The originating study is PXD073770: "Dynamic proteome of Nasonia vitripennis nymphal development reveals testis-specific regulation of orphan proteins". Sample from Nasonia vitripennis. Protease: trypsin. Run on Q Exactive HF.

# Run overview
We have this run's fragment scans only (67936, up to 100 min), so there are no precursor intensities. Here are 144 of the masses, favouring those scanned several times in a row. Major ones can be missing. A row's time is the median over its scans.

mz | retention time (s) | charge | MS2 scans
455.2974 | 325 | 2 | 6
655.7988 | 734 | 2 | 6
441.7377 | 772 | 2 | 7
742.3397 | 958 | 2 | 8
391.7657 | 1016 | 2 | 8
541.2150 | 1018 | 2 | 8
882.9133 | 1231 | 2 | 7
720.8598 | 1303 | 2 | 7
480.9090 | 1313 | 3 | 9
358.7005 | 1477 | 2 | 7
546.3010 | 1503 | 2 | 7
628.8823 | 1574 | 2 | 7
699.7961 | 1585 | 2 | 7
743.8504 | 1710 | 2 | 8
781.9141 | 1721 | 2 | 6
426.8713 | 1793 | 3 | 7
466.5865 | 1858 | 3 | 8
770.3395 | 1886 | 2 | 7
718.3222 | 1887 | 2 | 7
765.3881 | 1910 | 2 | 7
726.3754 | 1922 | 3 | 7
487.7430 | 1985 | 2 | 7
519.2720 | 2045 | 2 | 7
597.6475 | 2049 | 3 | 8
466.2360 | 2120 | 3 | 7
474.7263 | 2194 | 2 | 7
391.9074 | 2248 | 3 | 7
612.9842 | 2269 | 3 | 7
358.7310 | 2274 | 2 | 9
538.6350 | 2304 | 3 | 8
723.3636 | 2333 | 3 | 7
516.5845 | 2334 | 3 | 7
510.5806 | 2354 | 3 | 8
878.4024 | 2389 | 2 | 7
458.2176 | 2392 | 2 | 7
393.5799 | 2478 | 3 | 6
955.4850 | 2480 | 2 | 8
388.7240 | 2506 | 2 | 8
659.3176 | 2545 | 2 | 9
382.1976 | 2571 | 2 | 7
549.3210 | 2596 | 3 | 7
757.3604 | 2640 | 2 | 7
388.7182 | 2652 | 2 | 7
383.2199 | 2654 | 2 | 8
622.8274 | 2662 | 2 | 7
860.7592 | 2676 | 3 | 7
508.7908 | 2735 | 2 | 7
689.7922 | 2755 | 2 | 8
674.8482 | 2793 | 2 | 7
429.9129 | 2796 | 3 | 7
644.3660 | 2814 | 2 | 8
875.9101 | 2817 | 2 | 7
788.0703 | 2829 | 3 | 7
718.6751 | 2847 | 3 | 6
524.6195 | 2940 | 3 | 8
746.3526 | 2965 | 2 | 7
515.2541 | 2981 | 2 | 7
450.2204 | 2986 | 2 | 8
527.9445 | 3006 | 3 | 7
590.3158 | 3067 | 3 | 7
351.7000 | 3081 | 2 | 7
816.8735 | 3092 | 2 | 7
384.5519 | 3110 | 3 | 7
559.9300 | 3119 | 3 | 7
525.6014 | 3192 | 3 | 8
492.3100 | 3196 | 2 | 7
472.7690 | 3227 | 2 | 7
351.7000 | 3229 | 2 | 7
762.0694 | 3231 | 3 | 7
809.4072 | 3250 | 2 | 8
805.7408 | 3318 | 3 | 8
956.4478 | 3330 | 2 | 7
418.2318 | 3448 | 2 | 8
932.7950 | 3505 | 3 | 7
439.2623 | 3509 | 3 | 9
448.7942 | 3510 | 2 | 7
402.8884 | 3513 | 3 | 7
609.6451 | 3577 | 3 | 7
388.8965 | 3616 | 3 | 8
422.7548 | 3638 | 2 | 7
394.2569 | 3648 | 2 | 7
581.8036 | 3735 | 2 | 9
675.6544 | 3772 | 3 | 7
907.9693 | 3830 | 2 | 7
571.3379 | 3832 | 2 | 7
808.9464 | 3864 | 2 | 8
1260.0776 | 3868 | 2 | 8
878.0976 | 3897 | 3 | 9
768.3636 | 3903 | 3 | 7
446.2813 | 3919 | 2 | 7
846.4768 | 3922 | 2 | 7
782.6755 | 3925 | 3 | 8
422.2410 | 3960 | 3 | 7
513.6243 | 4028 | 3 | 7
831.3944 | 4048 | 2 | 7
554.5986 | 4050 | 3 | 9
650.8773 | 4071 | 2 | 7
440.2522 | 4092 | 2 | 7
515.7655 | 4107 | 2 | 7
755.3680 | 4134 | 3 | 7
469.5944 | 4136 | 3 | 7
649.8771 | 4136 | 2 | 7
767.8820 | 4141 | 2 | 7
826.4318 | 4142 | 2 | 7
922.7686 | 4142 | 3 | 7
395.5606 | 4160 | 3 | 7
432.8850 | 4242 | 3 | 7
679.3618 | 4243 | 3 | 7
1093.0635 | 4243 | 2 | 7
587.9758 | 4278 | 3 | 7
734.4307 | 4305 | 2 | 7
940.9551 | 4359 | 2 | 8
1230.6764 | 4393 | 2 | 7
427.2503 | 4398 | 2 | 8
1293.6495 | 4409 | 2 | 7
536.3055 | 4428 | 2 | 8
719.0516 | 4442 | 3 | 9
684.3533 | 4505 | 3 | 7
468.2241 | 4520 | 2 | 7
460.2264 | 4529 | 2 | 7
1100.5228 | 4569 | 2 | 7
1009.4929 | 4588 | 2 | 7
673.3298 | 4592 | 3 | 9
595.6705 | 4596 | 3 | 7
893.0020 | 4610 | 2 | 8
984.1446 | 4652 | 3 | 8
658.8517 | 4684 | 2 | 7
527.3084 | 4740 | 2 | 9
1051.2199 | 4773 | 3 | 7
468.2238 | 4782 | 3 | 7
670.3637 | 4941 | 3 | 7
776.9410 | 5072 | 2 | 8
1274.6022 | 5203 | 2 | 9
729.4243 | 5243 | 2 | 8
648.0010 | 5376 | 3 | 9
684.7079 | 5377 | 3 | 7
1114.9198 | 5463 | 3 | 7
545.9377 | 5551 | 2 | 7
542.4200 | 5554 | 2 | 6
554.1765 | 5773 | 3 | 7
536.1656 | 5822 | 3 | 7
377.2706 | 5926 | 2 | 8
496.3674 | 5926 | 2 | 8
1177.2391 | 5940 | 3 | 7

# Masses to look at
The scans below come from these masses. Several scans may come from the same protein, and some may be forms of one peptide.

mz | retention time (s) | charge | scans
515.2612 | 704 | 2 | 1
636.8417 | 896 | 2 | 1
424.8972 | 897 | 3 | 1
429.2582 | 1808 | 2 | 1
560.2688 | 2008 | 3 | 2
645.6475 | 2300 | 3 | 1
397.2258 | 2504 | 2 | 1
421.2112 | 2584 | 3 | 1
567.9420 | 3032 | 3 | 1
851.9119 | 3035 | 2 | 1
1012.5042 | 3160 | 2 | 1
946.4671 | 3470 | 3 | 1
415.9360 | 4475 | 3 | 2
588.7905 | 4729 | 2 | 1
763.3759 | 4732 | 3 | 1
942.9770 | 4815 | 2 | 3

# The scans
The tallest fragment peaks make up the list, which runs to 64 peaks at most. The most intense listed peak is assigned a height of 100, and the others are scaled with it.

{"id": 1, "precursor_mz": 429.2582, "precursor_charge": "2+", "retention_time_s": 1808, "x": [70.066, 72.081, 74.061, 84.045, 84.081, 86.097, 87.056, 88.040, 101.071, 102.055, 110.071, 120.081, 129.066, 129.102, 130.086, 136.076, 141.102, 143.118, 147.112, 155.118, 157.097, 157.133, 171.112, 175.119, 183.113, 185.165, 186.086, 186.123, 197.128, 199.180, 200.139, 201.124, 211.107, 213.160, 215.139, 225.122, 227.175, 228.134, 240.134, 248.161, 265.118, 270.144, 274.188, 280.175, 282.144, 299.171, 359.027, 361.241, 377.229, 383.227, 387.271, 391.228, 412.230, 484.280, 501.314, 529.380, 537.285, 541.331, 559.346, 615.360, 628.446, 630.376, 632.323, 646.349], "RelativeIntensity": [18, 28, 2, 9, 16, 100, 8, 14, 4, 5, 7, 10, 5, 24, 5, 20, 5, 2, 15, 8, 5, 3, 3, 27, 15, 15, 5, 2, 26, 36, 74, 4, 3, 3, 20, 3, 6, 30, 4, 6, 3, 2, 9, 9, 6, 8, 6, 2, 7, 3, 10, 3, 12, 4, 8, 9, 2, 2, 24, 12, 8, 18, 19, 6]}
Potential peptides:
#1 NLAPTITK [near certain, 98%]
Ions assigned: imm. P (70.07), imm. T (74.06), imm. K-17 (84.08), imm. L/I (86.10), a(1) (87.06), y(1)-18 (129.10), y(1)-17 (130.09), y(1) (147.11), int TI-18 (197.13), a(2) (200.14), b(2)-17 (211.11), int TI (215.14), b(2) (228.13), y(2) (248.16), int APT (270.14), y(5)^2 (280.18), b(3)-17 (282.14), b(3) (299.17), y(3) (361.24), int LAPT (383.23), y(5)-18 (541.33), y(5) (559.35), y(6) (630.38)

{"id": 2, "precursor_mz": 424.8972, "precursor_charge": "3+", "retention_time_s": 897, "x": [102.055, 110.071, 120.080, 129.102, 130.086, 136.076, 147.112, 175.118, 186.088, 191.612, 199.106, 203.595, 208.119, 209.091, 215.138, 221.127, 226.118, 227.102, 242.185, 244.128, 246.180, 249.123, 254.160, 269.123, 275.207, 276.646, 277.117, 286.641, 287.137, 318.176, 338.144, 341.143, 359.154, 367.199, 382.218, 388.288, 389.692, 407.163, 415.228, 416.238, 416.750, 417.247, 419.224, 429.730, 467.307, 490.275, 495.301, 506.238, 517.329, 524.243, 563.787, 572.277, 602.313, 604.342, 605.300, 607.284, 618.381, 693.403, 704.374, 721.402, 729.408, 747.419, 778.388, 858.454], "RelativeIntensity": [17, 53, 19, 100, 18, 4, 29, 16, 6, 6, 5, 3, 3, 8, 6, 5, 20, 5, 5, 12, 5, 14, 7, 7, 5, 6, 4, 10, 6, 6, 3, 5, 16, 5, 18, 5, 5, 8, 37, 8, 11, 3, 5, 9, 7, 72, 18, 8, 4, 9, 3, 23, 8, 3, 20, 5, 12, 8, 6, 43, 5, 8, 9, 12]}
Potential peptides:
#1 RPQLPEHPGNK [near certain, 99%]
Ions assigned: imm. E (102.06), imm. H (110.07), y(1)-18 (129.10), y(1)-17 (130.09), y(1) (147.11), b(3)^2 (191.61), y(4)^2 (208.12), y(2)-17 (244.13), b(2) (254.16), int PGN (269.12), y(5)^2 (276.65), y(3) (318.18), b(3) (382.22), y(7)^2 (389.69), y(4) (415.23), precursor-17^3 (419.22), b(7)^2 (429.73), a(4) (467.31), b(4) (495.30), b(10)^2 (563.79), a(6) (693.40), b(6)-17 (704.37), b(6) (721.40), b(7) (858.45)

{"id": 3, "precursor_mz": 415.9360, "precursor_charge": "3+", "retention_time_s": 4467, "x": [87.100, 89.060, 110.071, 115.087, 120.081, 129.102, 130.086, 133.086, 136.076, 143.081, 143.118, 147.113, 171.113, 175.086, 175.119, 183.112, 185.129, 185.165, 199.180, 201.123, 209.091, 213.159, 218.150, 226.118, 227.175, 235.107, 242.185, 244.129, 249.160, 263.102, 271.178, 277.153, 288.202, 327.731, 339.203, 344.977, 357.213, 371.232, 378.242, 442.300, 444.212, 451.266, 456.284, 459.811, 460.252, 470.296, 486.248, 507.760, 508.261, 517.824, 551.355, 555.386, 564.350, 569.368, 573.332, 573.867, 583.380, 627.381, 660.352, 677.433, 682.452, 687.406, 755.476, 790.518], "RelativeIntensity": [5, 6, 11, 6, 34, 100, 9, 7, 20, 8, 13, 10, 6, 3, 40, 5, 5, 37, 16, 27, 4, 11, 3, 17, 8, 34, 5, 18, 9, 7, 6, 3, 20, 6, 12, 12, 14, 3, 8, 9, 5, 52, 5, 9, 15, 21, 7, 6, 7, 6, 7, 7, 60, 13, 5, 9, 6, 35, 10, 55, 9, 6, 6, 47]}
Potential peptides:
#1 VLDKLILYLR [near certain, 99%]
Ions assigned: imm. Y (136.08), y(1) (175.12), a(2) (185.17), int LI-28 (199.18), b(2) (213.16), int LI (227.18), int KL (242.19), int DK (244.13), int LY-28 (249.16), y(2)-17 (271.18), int LY (277.15), y(2) (288.20), int LDK (357.21), y(3) (451.27), b(4) (456.28), y(7)^2 (459.81), int LDKL (470.30), b(5)-18 (551.36), y(4) (564.35), b(5) (569.37), y(9)^2 (573.87), y(5) (677.43), b(6) (682.45), y(6) (790.52)

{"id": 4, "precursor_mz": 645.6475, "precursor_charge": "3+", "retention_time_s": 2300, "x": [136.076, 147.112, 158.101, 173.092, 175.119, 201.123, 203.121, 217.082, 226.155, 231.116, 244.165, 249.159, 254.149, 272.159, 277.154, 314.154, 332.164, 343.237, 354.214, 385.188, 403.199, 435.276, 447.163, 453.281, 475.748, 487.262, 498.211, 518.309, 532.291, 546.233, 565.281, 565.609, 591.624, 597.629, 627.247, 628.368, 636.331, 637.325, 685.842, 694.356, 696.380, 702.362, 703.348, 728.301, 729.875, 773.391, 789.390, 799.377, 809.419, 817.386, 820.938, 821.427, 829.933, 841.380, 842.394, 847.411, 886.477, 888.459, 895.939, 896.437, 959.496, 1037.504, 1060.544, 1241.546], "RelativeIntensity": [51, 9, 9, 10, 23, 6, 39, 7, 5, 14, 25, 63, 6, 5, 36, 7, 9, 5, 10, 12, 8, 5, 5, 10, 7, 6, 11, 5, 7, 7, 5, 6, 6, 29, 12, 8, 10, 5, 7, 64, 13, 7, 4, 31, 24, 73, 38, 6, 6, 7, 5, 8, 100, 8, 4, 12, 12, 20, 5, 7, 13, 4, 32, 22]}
Potential peptides:
#1 GSPPAGKVPSSELTEYC[Carbamidomethyl]R [very likely, 90%]
Ions assigned: imm. Y (136.08), y(1) (175.12), y(3) (498.21), y(16)^3 (597.63), y(4) (627.25), y(5) (728.30), y(6) (841.38), y(15)^2 (847.41), y(16)^2 (895.94), y(16)^2+i (896.44), y(10) (1241.55)

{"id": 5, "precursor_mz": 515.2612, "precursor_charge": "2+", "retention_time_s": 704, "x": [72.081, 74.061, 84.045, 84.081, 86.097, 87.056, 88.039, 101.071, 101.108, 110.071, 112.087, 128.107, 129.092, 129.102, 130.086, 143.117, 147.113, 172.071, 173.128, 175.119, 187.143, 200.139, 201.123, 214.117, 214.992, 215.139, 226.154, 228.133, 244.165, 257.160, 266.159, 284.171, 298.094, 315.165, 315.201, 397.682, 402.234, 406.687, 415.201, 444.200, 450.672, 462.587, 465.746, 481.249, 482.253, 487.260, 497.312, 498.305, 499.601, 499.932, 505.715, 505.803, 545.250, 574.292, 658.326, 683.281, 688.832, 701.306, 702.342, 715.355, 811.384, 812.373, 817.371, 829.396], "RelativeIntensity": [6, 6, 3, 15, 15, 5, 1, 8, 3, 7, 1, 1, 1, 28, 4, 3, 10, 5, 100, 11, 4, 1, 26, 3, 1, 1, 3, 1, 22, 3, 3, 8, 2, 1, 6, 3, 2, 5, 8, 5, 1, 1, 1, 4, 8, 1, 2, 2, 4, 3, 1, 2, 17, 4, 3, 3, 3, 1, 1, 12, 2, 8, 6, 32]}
Potential peptides:
#1 TVNGITC[Carbamidomethyl]HK [near certain, 99%]
Ions assigned: imm. V (72.08), a(1) (74.06), imm. K-17 (84.08), imm. L/I (86.10), imm. N (87.06), imm. K (101.11), imm. H (110.07), y(1)-18 (129.10), y(1)-17 (130.09), y(1) (147.11), int NG (172.07), a(2) (173.13), int IT-28 (187.14), b(2) (201.12), int VN (214.12), int IT (215.14), y(2)-18 (266.16), y(2) (284.17), int C[Carbamidomethyl]H (298.09), b(3) (315.17), y(7)-17^2 (406.69), y(7)^2 (415.20), y(3) (444.20), y(4) (545.25), y(5) (658.33), y(6) (715.36), y(7)-18 (811.38), y(7)-17 (812.37), y(7) (829.40)

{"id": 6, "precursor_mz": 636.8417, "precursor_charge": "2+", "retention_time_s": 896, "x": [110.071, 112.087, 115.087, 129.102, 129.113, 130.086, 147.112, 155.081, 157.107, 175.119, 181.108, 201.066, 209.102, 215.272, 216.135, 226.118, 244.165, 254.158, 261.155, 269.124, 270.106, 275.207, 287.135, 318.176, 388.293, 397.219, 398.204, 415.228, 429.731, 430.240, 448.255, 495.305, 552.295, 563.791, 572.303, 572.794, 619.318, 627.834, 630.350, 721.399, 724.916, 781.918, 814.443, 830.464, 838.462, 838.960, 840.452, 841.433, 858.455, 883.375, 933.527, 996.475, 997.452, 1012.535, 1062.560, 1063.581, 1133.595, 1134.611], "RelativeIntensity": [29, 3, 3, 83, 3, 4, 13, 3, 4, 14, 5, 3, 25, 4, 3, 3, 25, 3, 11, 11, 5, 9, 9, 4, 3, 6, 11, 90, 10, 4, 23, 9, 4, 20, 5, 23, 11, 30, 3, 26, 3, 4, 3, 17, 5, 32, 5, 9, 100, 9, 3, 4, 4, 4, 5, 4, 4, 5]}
The same neutral mass as scan 2, at another charge and at about the same time. Shared peaks include that scan's b(4), b(6), b(7), b(7)^2, b(10)^2, y(1), y(3) and y(4).
Potential peptides:
#1 RPQLPEHPGNK [near certain, 99%]
Ions assigned: imm. H (110.07), imm. R-17 (112.09), y(1)-18 (129.10), a(1) (129.11), y(1)-17 (130.09), y(1) (147.11), int PG (155.08), int PQ (226.12), b(2) (254.16), y(2) (261.16), int PGN (269.12), y(3) (318.18), y(4)-18 (397.22), y(4)-17 (398.20), y(4) (415.23), b(7)^2 (429.73), b(4) (495.31), y(5) (552.30), b(10)^2 (563.79), precursor-18^2 (627.83), b(6) (721.40), a(7) (830.46), b(7)-18 (840.45), b(7)-17 (841.43), b(7) (858.46), b(9) (1012.54)
Probable co-eluting peptide: HAESVETELKK, charge 2, m/z 635.84; its peaks: b(2) (209.10), y(2) (275.21), y(3) (388.29), b(8) (883.38), y(8) (933.53), y(9) (1062.56), y(10) (1133.60)

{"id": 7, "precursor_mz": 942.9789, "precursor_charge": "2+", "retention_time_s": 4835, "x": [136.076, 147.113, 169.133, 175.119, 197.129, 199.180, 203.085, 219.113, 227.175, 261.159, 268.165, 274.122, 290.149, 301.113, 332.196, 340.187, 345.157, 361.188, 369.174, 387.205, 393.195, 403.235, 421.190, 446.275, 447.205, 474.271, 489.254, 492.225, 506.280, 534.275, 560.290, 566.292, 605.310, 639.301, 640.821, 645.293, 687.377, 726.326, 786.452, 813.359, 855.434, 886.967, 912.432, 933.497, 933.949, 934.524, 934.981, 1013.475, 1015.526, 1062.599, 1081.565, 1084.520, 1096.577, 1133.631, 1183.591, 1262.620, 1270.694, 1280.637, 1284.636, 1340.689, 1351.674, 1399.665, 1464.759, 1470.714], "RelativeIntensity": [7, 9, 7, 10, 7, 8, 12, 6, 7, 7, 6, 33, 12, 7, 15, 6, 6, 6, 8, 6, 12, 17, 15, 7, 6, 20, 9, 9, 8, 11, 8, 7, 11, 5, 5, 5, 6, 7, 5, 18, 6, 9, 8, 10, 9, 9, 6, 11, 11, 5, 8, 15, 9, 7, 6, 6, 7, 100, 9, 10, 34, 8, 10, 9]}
Potential peptides:
#1 MAAFLAPVATVSSSEFEK [near certain, 99%]
Ions assigned: y(1) (147.11), int PV-28 (169.13), int PV (197.13), b(2) (203.09), int AF (219.11), int FL (261.16), int APV (268.17), b(3) (274.12), int AAF (290.15), int AFL (332.20), a(4) (393.20), int AAFL (403.24), b(4) (421.19), a(5) (506.28), b(5) (534.28), b(6) (605.31), y(5) (639.30), y(12)^2 (640.82), y(6) (726.33), y(7) (813.36), y(8) (912.43), y(9) (1013.48), y(10) (1084.52), y(11) (1183.59), y(12)-18 (1262.62), y(12) (1280.64), y(13) (1351.67), y(14) (1464.76)
Probable co-eluting peptide: QGDIADGMYFVEQGVVR, charge 2, m/z 942.45; its peaks: y(1) (175.12), b(3) (301.11), y(6) (687.38), y(7) (786.45), y(9) (1096.58), y(11) (1284.64), y(12) (1399.67), y(13) (1470.71)

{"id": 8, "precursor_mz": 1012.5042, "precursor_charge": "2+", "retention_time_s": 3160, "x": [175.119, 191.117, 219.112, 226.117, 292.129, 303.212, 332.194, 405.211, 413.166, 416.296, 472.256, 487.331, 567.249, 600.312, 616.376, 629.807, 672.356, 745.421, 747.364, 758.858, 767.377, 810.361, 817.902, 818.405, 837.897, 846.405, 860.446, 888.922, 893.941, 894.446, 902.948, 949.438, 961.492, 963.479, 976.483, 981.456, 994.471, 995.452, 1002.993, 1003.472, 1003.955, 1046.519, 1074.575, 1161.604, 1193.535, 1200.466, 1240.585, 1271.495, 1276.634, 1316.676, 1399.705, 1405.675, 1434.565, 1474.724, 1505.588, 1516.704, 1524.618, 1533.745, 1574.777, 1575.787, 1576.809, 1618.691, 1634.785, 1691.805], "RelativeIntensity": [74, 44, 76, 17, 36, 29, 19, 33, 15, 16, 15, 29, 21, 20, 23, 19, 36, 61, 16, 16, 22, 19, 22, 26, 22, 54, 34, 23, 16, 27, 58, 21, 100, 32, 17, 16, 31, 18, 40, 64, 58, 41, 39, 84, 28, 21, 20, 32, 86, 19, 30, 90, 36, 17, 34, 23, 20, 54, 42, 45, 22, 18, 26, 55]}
Potential peptides:
#1 AFLGTQEDSITDEEAIKR via the M+1 peak [near certain, 99%]
Ions assigned: y(1) (175.12), a(2) (191.12), b(2) (219.11), y(2) (303.21), b(3) (332.19), y(3) (416.30), b(5)-18 (472.26), y(4) (487.33), b(6)-18 (600.31), y(5) (616.38), y(6) (745.42), b(7) (747.36), y(13)-17^2 (758.86), y(13)^2 (767.38), y(14)^2 (817.90), y(14)^2+i (818.41), y(15)-17^2 (837.90), y(15)^2 (846.41), y(7) (860.45), y(16)-18^2 (893.94), y(16)-18^2+i (894.45), y(16)^2 (902.95), y(8) (961.49), y(17)^2 (976.48), precursor-18^2 (1002.99), y(9) (1074.58), y(10) (1161.60), y(11) (1276.63), y(12) (1405.68), y(13)-17 (1516.70), y(13) (1533.75), y(14) (1634.79), y(15) (1691.81)

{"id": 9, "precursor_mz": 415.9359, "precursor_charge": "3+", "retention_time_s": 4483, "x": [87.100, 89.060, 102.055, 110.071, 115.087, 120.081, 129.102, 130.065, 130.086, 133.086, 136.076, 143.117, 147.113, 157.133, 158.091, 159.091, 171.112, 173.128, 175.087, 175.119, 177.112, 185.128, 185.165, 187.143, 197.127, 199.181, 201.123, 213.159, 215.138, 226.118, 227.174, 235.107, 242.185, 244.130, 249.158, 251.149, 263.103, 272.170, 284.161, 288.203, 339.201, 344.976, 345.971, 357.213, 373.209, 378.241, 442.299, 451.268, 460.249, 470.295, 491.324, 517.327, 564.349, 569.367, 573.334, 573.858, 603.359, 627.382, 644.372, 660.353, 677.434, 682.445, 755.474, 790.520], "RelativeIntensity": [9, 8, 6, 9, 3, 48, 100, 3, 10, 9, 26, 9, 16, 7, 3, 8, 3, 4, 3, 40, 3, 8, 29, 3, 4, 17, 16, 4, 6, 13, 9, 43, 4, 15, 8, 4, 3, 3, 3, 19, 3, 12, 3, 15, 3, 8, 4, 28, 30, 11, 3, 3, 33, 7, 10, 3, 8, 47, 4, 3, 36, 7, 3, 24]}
Same precursor as scan 3 and at about the same time. Shared peaks include scan 3's b(6), y(1), y(2), y(3), y(4), y(5), y(6) and y(9)^2.
Potential peptides:
#1 VLDKLILYLR [near certain, 99%]
Ions assigned: imm. Y (136.08), y(1)-17 (158.09), y(1) (175.12), a(2) (185.17), b(2) (213.16), y(2) (288.20), int LDK (357.21), y(3) (451.27), int LDKL (470.30), y(8)^2 (517.33), y(4) (564.35), b(5) (569.37), y(9)^2 (573.86), y(5) (677.43), b(6) (682.45), y(6) (790.52)

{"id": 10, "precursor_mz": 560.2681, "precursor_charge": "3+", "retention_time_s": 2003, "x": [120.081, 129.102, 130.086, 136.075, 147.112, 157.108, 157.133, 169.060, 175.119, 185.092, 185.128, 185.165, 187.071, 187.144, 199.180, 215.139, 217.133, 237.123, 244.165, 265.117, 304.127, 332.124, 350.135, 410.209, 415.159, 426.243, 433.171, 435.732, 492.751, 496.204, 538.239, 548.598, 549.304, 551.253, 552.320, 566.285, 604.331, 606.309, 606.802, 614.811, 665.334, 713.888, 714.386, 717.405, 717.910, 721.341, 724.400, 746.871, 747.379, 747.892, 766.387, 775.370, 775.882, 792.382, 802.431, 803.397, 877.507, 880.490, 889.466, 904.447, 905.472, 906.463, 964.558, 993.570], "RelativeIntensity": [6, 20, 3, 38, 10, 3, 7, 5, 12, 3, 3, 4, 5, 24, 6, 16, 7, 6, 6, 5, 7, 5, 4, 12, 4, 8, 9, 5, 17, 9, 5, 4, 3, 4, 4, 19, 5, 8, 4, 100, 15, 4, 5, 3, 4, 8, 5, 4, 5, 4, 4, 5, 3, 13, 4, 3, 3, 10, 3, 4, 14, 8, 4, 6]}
Potential peptides:
#1 EGYTPFNSGGSRPPGR [near certain, 99%]
Ions assigned: imm. F (120.08), imm. Y (136.08), y(1)-18 (157.11), b(2)-18 (169.06), y(1) (175.12), b(2) (187.07), int YT-28 (237.12), int YT (265.12), b(3)-18 (332.12), b(3) (350.14), y(4) (426.24), b(4)-18 (433.17), y(9)^2 (435.73), y(10)^2 (492.75), y(11)^2 (566.29), y(12)^2 (614.81), y(13)^2 (665.33), y(14)^2 (746.87), y(14)^2+i (747.38), y(8)-17 (766.39), y(15)^2 (775.37)

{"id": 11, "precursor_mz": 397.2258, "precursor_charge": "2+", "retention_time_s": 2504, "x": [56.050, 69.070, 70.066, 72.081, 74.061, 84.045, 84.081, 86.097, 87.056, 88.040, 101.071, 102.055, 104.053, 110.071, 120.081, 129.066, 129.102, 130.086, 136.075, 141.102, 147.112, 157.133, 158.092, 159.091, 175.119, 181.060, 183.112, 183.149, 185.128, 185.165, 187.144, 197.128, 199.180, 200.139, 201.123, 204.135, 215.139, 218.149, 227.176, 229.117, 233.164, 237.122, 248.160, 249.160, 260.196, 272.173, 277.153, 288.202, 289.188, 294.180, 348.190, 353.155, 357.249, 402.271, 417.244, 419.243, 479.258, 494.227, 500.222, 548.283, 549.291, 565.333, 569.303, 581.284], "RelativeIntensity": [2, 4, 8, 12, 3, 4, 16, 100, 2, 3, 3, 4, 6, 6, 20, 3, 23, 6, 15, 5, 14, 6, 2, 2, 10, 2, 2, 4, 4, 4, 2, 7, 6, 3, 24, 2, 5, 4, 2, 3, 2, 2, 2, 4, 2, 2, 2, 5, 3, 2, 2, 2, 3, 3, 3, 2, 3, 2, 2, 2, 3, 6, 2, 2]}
Potential peptides:
#1 DLYLAAK [very likely, 85%]
Ions assigned: imm. K-17 (84.08), imm. L/I (86.10), a(1) (88.04), y(1)-18 (129.10), y(1)-17 (130.09), imm. Y (136.08), y(1) (147.11), int LA-28 (157.13), int LA (185.13), y(2)-18 (200.14), a(2) (201.12), y(2) (218.15), b(2) (229.12), int LY-28 (249.16), int LY (277.15), y(3) (289.19), int YLA (348.19), y(4) (402.27), y(5) (565.33)

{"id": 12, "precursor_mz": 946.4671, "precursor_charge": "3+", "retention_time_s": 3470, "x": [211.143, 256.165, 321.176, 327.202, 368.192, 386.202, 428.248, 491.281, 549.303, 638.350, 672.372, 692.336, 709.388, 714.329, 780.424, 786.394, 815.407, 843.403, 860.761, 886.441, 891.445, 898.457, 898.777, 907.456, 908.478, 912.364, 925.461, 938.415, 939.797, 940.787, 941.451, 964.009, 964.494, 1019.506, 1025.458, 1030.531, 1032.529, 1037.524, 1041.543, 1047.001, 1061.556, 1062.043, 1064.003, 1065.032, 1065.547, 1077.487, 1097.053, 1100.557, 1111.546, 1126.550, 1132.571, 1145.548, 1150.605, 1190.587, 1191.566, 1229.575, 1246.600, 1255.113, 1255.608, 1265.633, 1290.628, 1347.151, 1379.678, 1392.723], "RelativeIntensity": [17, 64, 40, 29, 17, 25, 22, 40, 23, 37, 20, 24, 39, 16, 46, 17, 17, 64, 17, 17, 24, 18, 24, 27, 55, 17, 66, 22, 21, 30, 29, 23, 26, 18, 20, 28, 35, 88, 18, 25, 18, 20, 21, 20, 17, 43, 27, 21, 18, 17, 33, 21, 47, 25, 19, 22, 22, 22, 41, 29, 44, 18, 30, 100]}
Potential peptides:
#1 AALAEEEAKKEQSANDIEQAAFGLSSK via the M+2 peak [near certain, 98%]
Ions assigned: b(3) (256.17), y(3) (321.18), b(4) (327.20), int KEQ-18 (368.19), int KEQ (386.20), y(5) (491.28), y(6) (638.35), y(7) (709.39), b(7) (714.33), y(8) (780.42), b(16)^2 (843.40), y(9)-17 (891.45), y(9) (908.48), precursor-18^3 (939.80), y(10)-18 (1019.51), y(10) (1037.52), b(10) (1041.54), y(20)^2 (1061.56), b(20)^2 (1064.00), y(11) (1150.61), y(22)^2 (1190.59), y(23)-17^2 (1246.60), y(23)^2 (1255.11), y(23)^2+i (1255.61), y(12) (1265.63), y(24)^2 (1290.63), y(25)^2 (1347.15), y(13) (1379.68)

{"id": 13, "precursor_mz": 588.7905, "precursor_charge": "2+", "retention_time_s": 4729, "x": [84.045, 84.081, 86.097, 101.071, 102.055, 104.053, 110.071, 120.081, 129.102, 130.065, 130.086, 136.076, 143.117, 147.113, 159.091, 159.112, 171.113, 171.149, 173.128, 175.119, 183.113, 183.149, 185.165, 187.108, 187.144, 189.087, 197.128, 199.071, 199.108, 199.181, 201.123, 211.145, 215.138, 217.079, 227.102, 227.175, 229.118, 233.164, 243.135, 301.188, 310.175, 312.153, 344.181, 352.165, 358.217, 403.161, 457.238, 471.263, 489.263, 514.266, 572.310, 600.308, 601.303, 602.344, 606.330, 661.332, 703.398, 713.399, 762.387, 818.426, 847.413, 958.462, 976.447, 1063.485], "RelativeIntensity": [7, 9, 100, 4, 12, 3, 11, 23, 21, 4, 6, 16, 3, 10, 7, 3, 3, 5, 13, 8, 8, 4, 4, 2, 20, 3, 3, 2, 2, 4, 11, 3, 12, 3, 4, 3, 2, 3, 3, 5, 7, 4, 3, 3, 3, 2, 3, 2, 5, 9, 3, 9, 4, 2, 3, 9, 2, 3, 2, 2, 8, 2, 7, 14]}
Potential peptides:
#1 ISEWFGFYK [near certain, 99%]
Ions assigned: imm. E-18 (84.05), imm. K-17 (84.08), imm. L/I (86.10), imm. E (102.06), imm. F (120.08), y(1)-18 (129.10), y(1)-17 (130.09), imm. Y (136.08), y(1) (147.11), imm. W (159.09), a(2) (173.13), b(2)-18 (183.11), b(2) (201.12), y(2) (310.18), b(3)-18 (312.15), int FGF (352.17), int SEW (403.16), y(3) (457.24), y(4) (514.27), y(5) (661.33), y(6) (847.41), y(7) (976.45), y(8) (1063.49)

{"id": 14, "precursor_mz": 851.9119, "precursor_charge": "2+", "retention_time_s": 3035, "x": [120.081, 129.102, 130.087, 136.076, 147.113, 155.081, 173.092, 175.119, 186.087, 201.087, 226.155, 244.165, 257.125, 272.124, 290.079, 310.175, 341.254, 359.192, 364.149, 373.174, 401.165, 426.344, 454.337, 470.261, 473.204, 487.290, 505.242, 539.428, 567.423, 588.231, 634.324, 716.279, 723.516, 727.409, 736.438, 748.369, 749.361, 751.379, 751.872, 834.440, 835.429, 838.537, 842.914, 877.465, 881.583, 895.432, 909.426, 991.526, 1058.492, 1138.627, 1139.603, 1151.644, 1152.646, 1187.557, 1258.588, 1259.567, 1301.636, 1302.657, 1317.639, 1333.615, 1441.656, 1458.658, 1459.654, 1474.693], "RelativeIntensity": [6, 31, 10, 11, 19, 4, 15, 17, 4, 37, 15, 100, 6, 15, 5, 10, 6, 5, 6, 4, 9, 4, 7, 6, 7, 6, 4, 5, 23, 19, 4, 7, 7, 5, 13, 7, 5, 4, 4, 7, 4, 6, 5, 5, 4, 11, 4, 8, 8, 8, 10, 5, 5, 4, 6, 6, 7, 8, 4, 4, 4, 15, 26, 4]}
Potential peptides:
#1 AEAEYFNNYLKDPK via the M+1 peak [near certain, 99%]
Ions assigned: imm. F (120.08), y(1)-18 (129.10), y(1)-17 (130.09), imm. Y (136.08), y(1) (147.11), a(2) (173.09), b(2) (201.09), y(2)-18 (226.16), y(2) (244.17), b(3) (272.12), y(3) (359.19), int AEY (364.15), a(4) (373.17), b(4) (401.17), y(4)-17 (470.26), y(4) (487.29), int NNYL (505.24), y(12)^2 (751.38), y(7) (877.47), y(8) (991.53), y(10) (1301.64), b(12)-17 (1441.66), b(12) (1458.66), b(12)+i (1459.65)

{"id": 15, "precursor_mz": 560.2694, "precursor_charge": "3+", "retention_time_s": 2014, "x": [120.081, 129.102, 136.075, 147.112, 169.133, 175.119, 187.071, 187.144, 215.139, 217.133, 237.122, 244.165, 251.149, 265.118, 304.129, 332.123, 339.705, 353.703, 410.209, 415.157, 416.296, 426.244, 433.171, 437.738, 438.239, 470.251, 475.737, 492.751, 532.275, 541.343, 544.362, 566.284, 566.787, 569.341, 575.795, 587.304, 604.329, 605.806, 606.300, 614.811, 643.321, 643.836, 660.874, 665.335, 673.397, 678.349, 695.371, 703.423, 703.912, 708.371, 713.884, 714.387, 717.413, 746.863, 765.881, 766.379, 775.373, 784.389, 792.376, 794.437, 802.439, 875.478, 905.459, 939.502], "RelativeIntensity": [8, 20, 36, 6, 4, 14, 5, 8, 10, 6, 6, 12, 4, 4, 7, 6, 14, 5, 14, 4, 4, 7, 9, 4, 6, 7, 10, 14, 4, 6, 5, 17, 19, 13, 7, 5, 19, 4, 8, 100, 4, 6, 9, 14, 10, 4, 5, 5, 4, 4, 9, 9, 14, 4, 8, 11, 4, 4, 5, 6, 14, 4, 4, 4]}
The same precursor as scan 10 and at about the same time. The peaks in common include that scan's y(1), y(4), y(10)^2, y(11)^2, y(12)^2, y(13)^2, y(14)^2 and y(15)^2.
Potential peptides:
#1 EGYTPFNSGGSRPPGR [near certain, 99%]
Ions assigned: imm. F (120.08), imm. Y (136.08), y(1) (175.12), b(2) (187.07), int YT-28 (237.12), int YT (265.12), b(3)-18 (332.12), y(4) (426.24), b(4)-18 (433.17), y(10)^2 (492.75), y(11)^2 (566.28), y(11)^2+i (566.79), y(12)-18^2 (605.81), y(12)-17^2 (606.30), y(12)^2 (614.81), y(13)^2 (665.34), y(14)^2 (746.86), y(15)-18^2 (766.38), y(15)^2 (775.37)

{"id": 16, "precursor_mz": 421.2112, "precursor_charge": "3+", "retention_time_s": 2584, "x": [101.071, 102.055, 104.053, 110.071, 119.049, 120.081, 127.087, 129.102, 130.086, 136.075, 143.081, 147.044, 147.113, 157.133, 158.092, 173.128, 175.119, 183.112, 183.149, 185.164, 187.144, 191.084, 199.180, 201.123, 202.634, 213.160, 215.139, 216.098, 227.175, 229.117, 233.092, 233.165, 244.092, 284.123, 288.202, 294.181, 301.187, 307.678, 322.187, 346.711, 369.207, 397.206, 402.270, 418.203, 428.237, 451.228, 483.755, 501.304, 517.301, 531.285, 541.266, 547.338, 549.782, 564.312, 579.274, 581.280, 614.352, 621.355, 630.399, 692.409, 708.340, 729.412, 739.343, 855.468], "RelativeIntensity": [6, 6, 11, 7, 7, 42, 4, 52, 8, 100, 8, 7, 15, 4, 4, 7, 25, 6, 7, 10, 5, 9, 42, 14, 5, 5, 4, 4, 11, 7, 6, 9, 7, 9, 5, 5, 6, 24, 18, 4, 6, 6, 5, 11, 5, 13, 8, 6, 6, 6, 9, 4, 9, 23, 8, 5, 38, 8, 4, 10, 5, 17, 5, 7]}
Potential peptides:
#1 YNEYKLEFR [near certain, 99%]
Ions assigned: imm. E (102.06), imm. F (120.08), imm. Y (136.08), y(1)-17 (158.09), y(1) (175.12), y(2) (322.19), y(5)^2 (346.71), y(6)^2 (428.24), y(3) (451.23), y(7)-18^2 (483.76), y(8)-17^2 (541.27), y(8)^2 (549.78), y(4) (564.31), y(5) (692.41), y(6) (855.47)

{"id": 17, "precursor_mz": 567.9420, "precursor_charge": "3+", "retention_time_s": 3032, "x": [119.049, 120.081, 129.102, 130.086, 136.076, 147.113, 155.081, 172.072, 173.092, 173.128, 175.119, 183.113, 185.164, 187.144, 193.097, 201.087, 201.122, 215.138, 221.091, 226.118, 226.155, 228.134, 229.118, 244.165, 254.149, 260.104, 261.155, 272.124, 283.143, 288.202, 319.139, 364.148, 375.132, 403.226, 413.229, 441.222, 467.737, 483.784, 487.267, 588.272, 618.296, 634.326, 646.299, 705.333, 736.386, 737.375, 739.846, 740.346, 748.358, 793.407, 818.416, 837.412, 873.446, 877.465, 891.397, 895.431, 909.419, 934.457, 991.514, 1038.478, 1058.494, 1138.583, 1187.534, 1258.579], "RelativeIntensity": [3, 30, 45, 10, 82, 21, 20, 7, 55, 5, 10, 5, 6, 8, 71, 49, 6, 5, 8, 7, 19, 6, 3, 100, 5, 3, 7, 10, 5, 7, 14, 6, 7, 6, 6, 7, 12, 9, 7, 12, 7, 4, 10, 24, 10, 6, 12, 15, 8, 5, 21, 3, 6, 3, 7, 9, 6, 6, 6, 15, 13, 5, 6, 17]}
Potential peptides:
#1 AEAEYFNNYLKDPK [near certain, 99%]
Ions assigned: imm. F (120.08), y(1)-18 (129.10), y(1)-17 (130.09), imm. Y (136.08), y(1) (147.11), a(2) (173.09), b(2) (201.09), y(2)-18 (226.16), y(2) (244.17), b(3) (272.12), int AEY (364.15), y(7) (877.47), y(8) (991.51), y(9) (1138.58)

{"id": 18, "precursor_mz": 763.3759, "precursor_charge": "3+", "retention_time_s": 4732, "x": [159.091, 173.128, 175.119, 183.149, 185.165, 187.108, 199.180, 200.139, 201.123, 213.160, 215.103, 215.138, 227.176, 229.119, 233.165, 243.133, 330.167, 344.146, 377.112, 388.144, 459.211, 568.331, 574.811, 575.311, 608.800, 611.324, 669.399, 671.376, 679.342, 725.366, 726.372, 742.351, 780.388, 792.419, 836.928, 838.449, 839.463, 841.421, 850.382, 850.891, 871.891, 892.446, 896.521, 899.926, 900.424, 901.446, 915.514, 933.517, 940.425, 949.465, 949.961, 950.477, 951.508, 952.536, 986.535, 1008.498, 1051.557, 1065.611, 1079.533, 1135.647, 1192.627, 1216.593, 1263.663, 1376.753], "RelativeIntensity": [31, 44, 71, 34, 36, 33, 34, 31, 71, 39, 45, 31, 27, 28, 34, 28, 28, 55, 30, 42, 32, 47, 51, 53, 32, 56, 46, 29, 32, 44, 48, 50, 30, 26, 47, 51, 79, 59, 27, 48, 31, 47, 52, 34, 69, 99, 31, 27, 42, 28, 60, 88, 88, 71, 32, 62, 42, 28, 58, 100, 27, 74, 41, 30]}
Potential peptides:
#1 SGQDVEIETLHESALFIEDR [near certain, 99%]
Ions assigned: y(1) (175.12), int DVE (344.15), b(4) (388.14), y(10)^2 (608.80), y(5) (679.34), y(13)^2 (780.39), y(6) (792.42), y(14)^2 (836.93), y(15)-18^2 (892.45), y(15)^2 (901.45), y(17)^2 (1008.50), y(9) (1079.53), y(10) (1216.59)

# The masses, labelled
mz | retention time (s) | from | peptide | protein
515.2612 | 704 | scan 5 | TVNGITC[Carbamidomethyl]HK | Serrate RNA effector molecule homolog (A0A7M7GE06)
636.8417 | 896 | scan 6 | RPQLPEHPGNK | Serrate RNA effector molecule homolog (A0A7M7GE06)
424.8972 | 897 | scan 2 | RPQLPEHPGNK | Serrate RNA effector molecule homolog (A0A7M7GE06)
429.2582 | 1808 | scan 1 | NLAPTITK | Serrate RNA effector molecule homolog (A0A7M7GE06)
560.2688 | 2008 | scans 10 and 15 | EGYTPFNSGGSRPPGR | Serrate RNA effector molecule homolog (A0A7M7GE06)
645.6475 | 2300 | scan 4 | GSPPAGKVPSSELTEYC[Carbamidomethyl]R | Serrate RNA effector molecule homolog (A0A7M7GE06)
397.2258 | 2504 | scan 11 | DLYLAAK | Arrestin C-terminal-like domain-containing protein (A0A7M7QLD5)
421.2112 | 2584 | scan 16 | YNEYKLEFR | Serrate RNA effector molecule homolog (A0A7M7GE06)
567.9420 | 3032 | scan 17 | AEAEYFNNYLKDPK | Serrate RNA effector molecule homolog (A0A7M7GE06)
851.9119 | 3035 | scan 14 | AEAEYFNNYLKDPK via the M+1 peak | Serrate RNA effector molecule homolog (A0A7M7GE06)
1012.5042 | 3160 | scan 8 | AFLGTQEDSITDEEAIKR via the M+1 peak | Serrate RNA effector molecule homolog (A0A7M7GE06)
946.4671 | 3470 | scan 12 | AALAEEEAKKEQSANDIEQAAFGLSSK via the M+2 peak | Serrate RNA effector molecule homolog (A0A7M7GE06)
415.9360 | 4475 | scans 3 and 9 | VLDKLILYLR | Serrate RNA effector molecule homolog (A0A7M7GE06)
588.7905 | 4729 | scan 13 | ISEWFGFYK | Palmitoyl-protein thioesterase 1 (A0A7M7G4X0)
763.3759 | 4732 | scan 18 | SGQDVEIETLHESALFIEDR | Palmitoyl-protein thioesterase 1 (A0A7M7G4X0)
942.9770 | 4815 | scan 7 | MAAFLAPVATVSSSEFEK | Serrate RNA effector molecule homolog (A0A7M7GE06)

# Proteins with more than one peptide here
- Scans 1, 2, 3, 4, 5, 6, 7, 8, 9, 10, 12, 14, 15, 16 and 17: 11 peptides of Serrate RNA effector molecule homolog (A0A7M7GE06). These scans cover residues 170-196, 516-523, 595-603, 633-659, 710-719, 749-766, 772-789, 847-871 and 880-895 of its 961 residues.
- Scans 13 and 18: 2 peptides of Palmitoyl-protein thioesterase 1 (100119614, A0A7M7G4X0). These scans cover residues 237-265 of its 304 residues.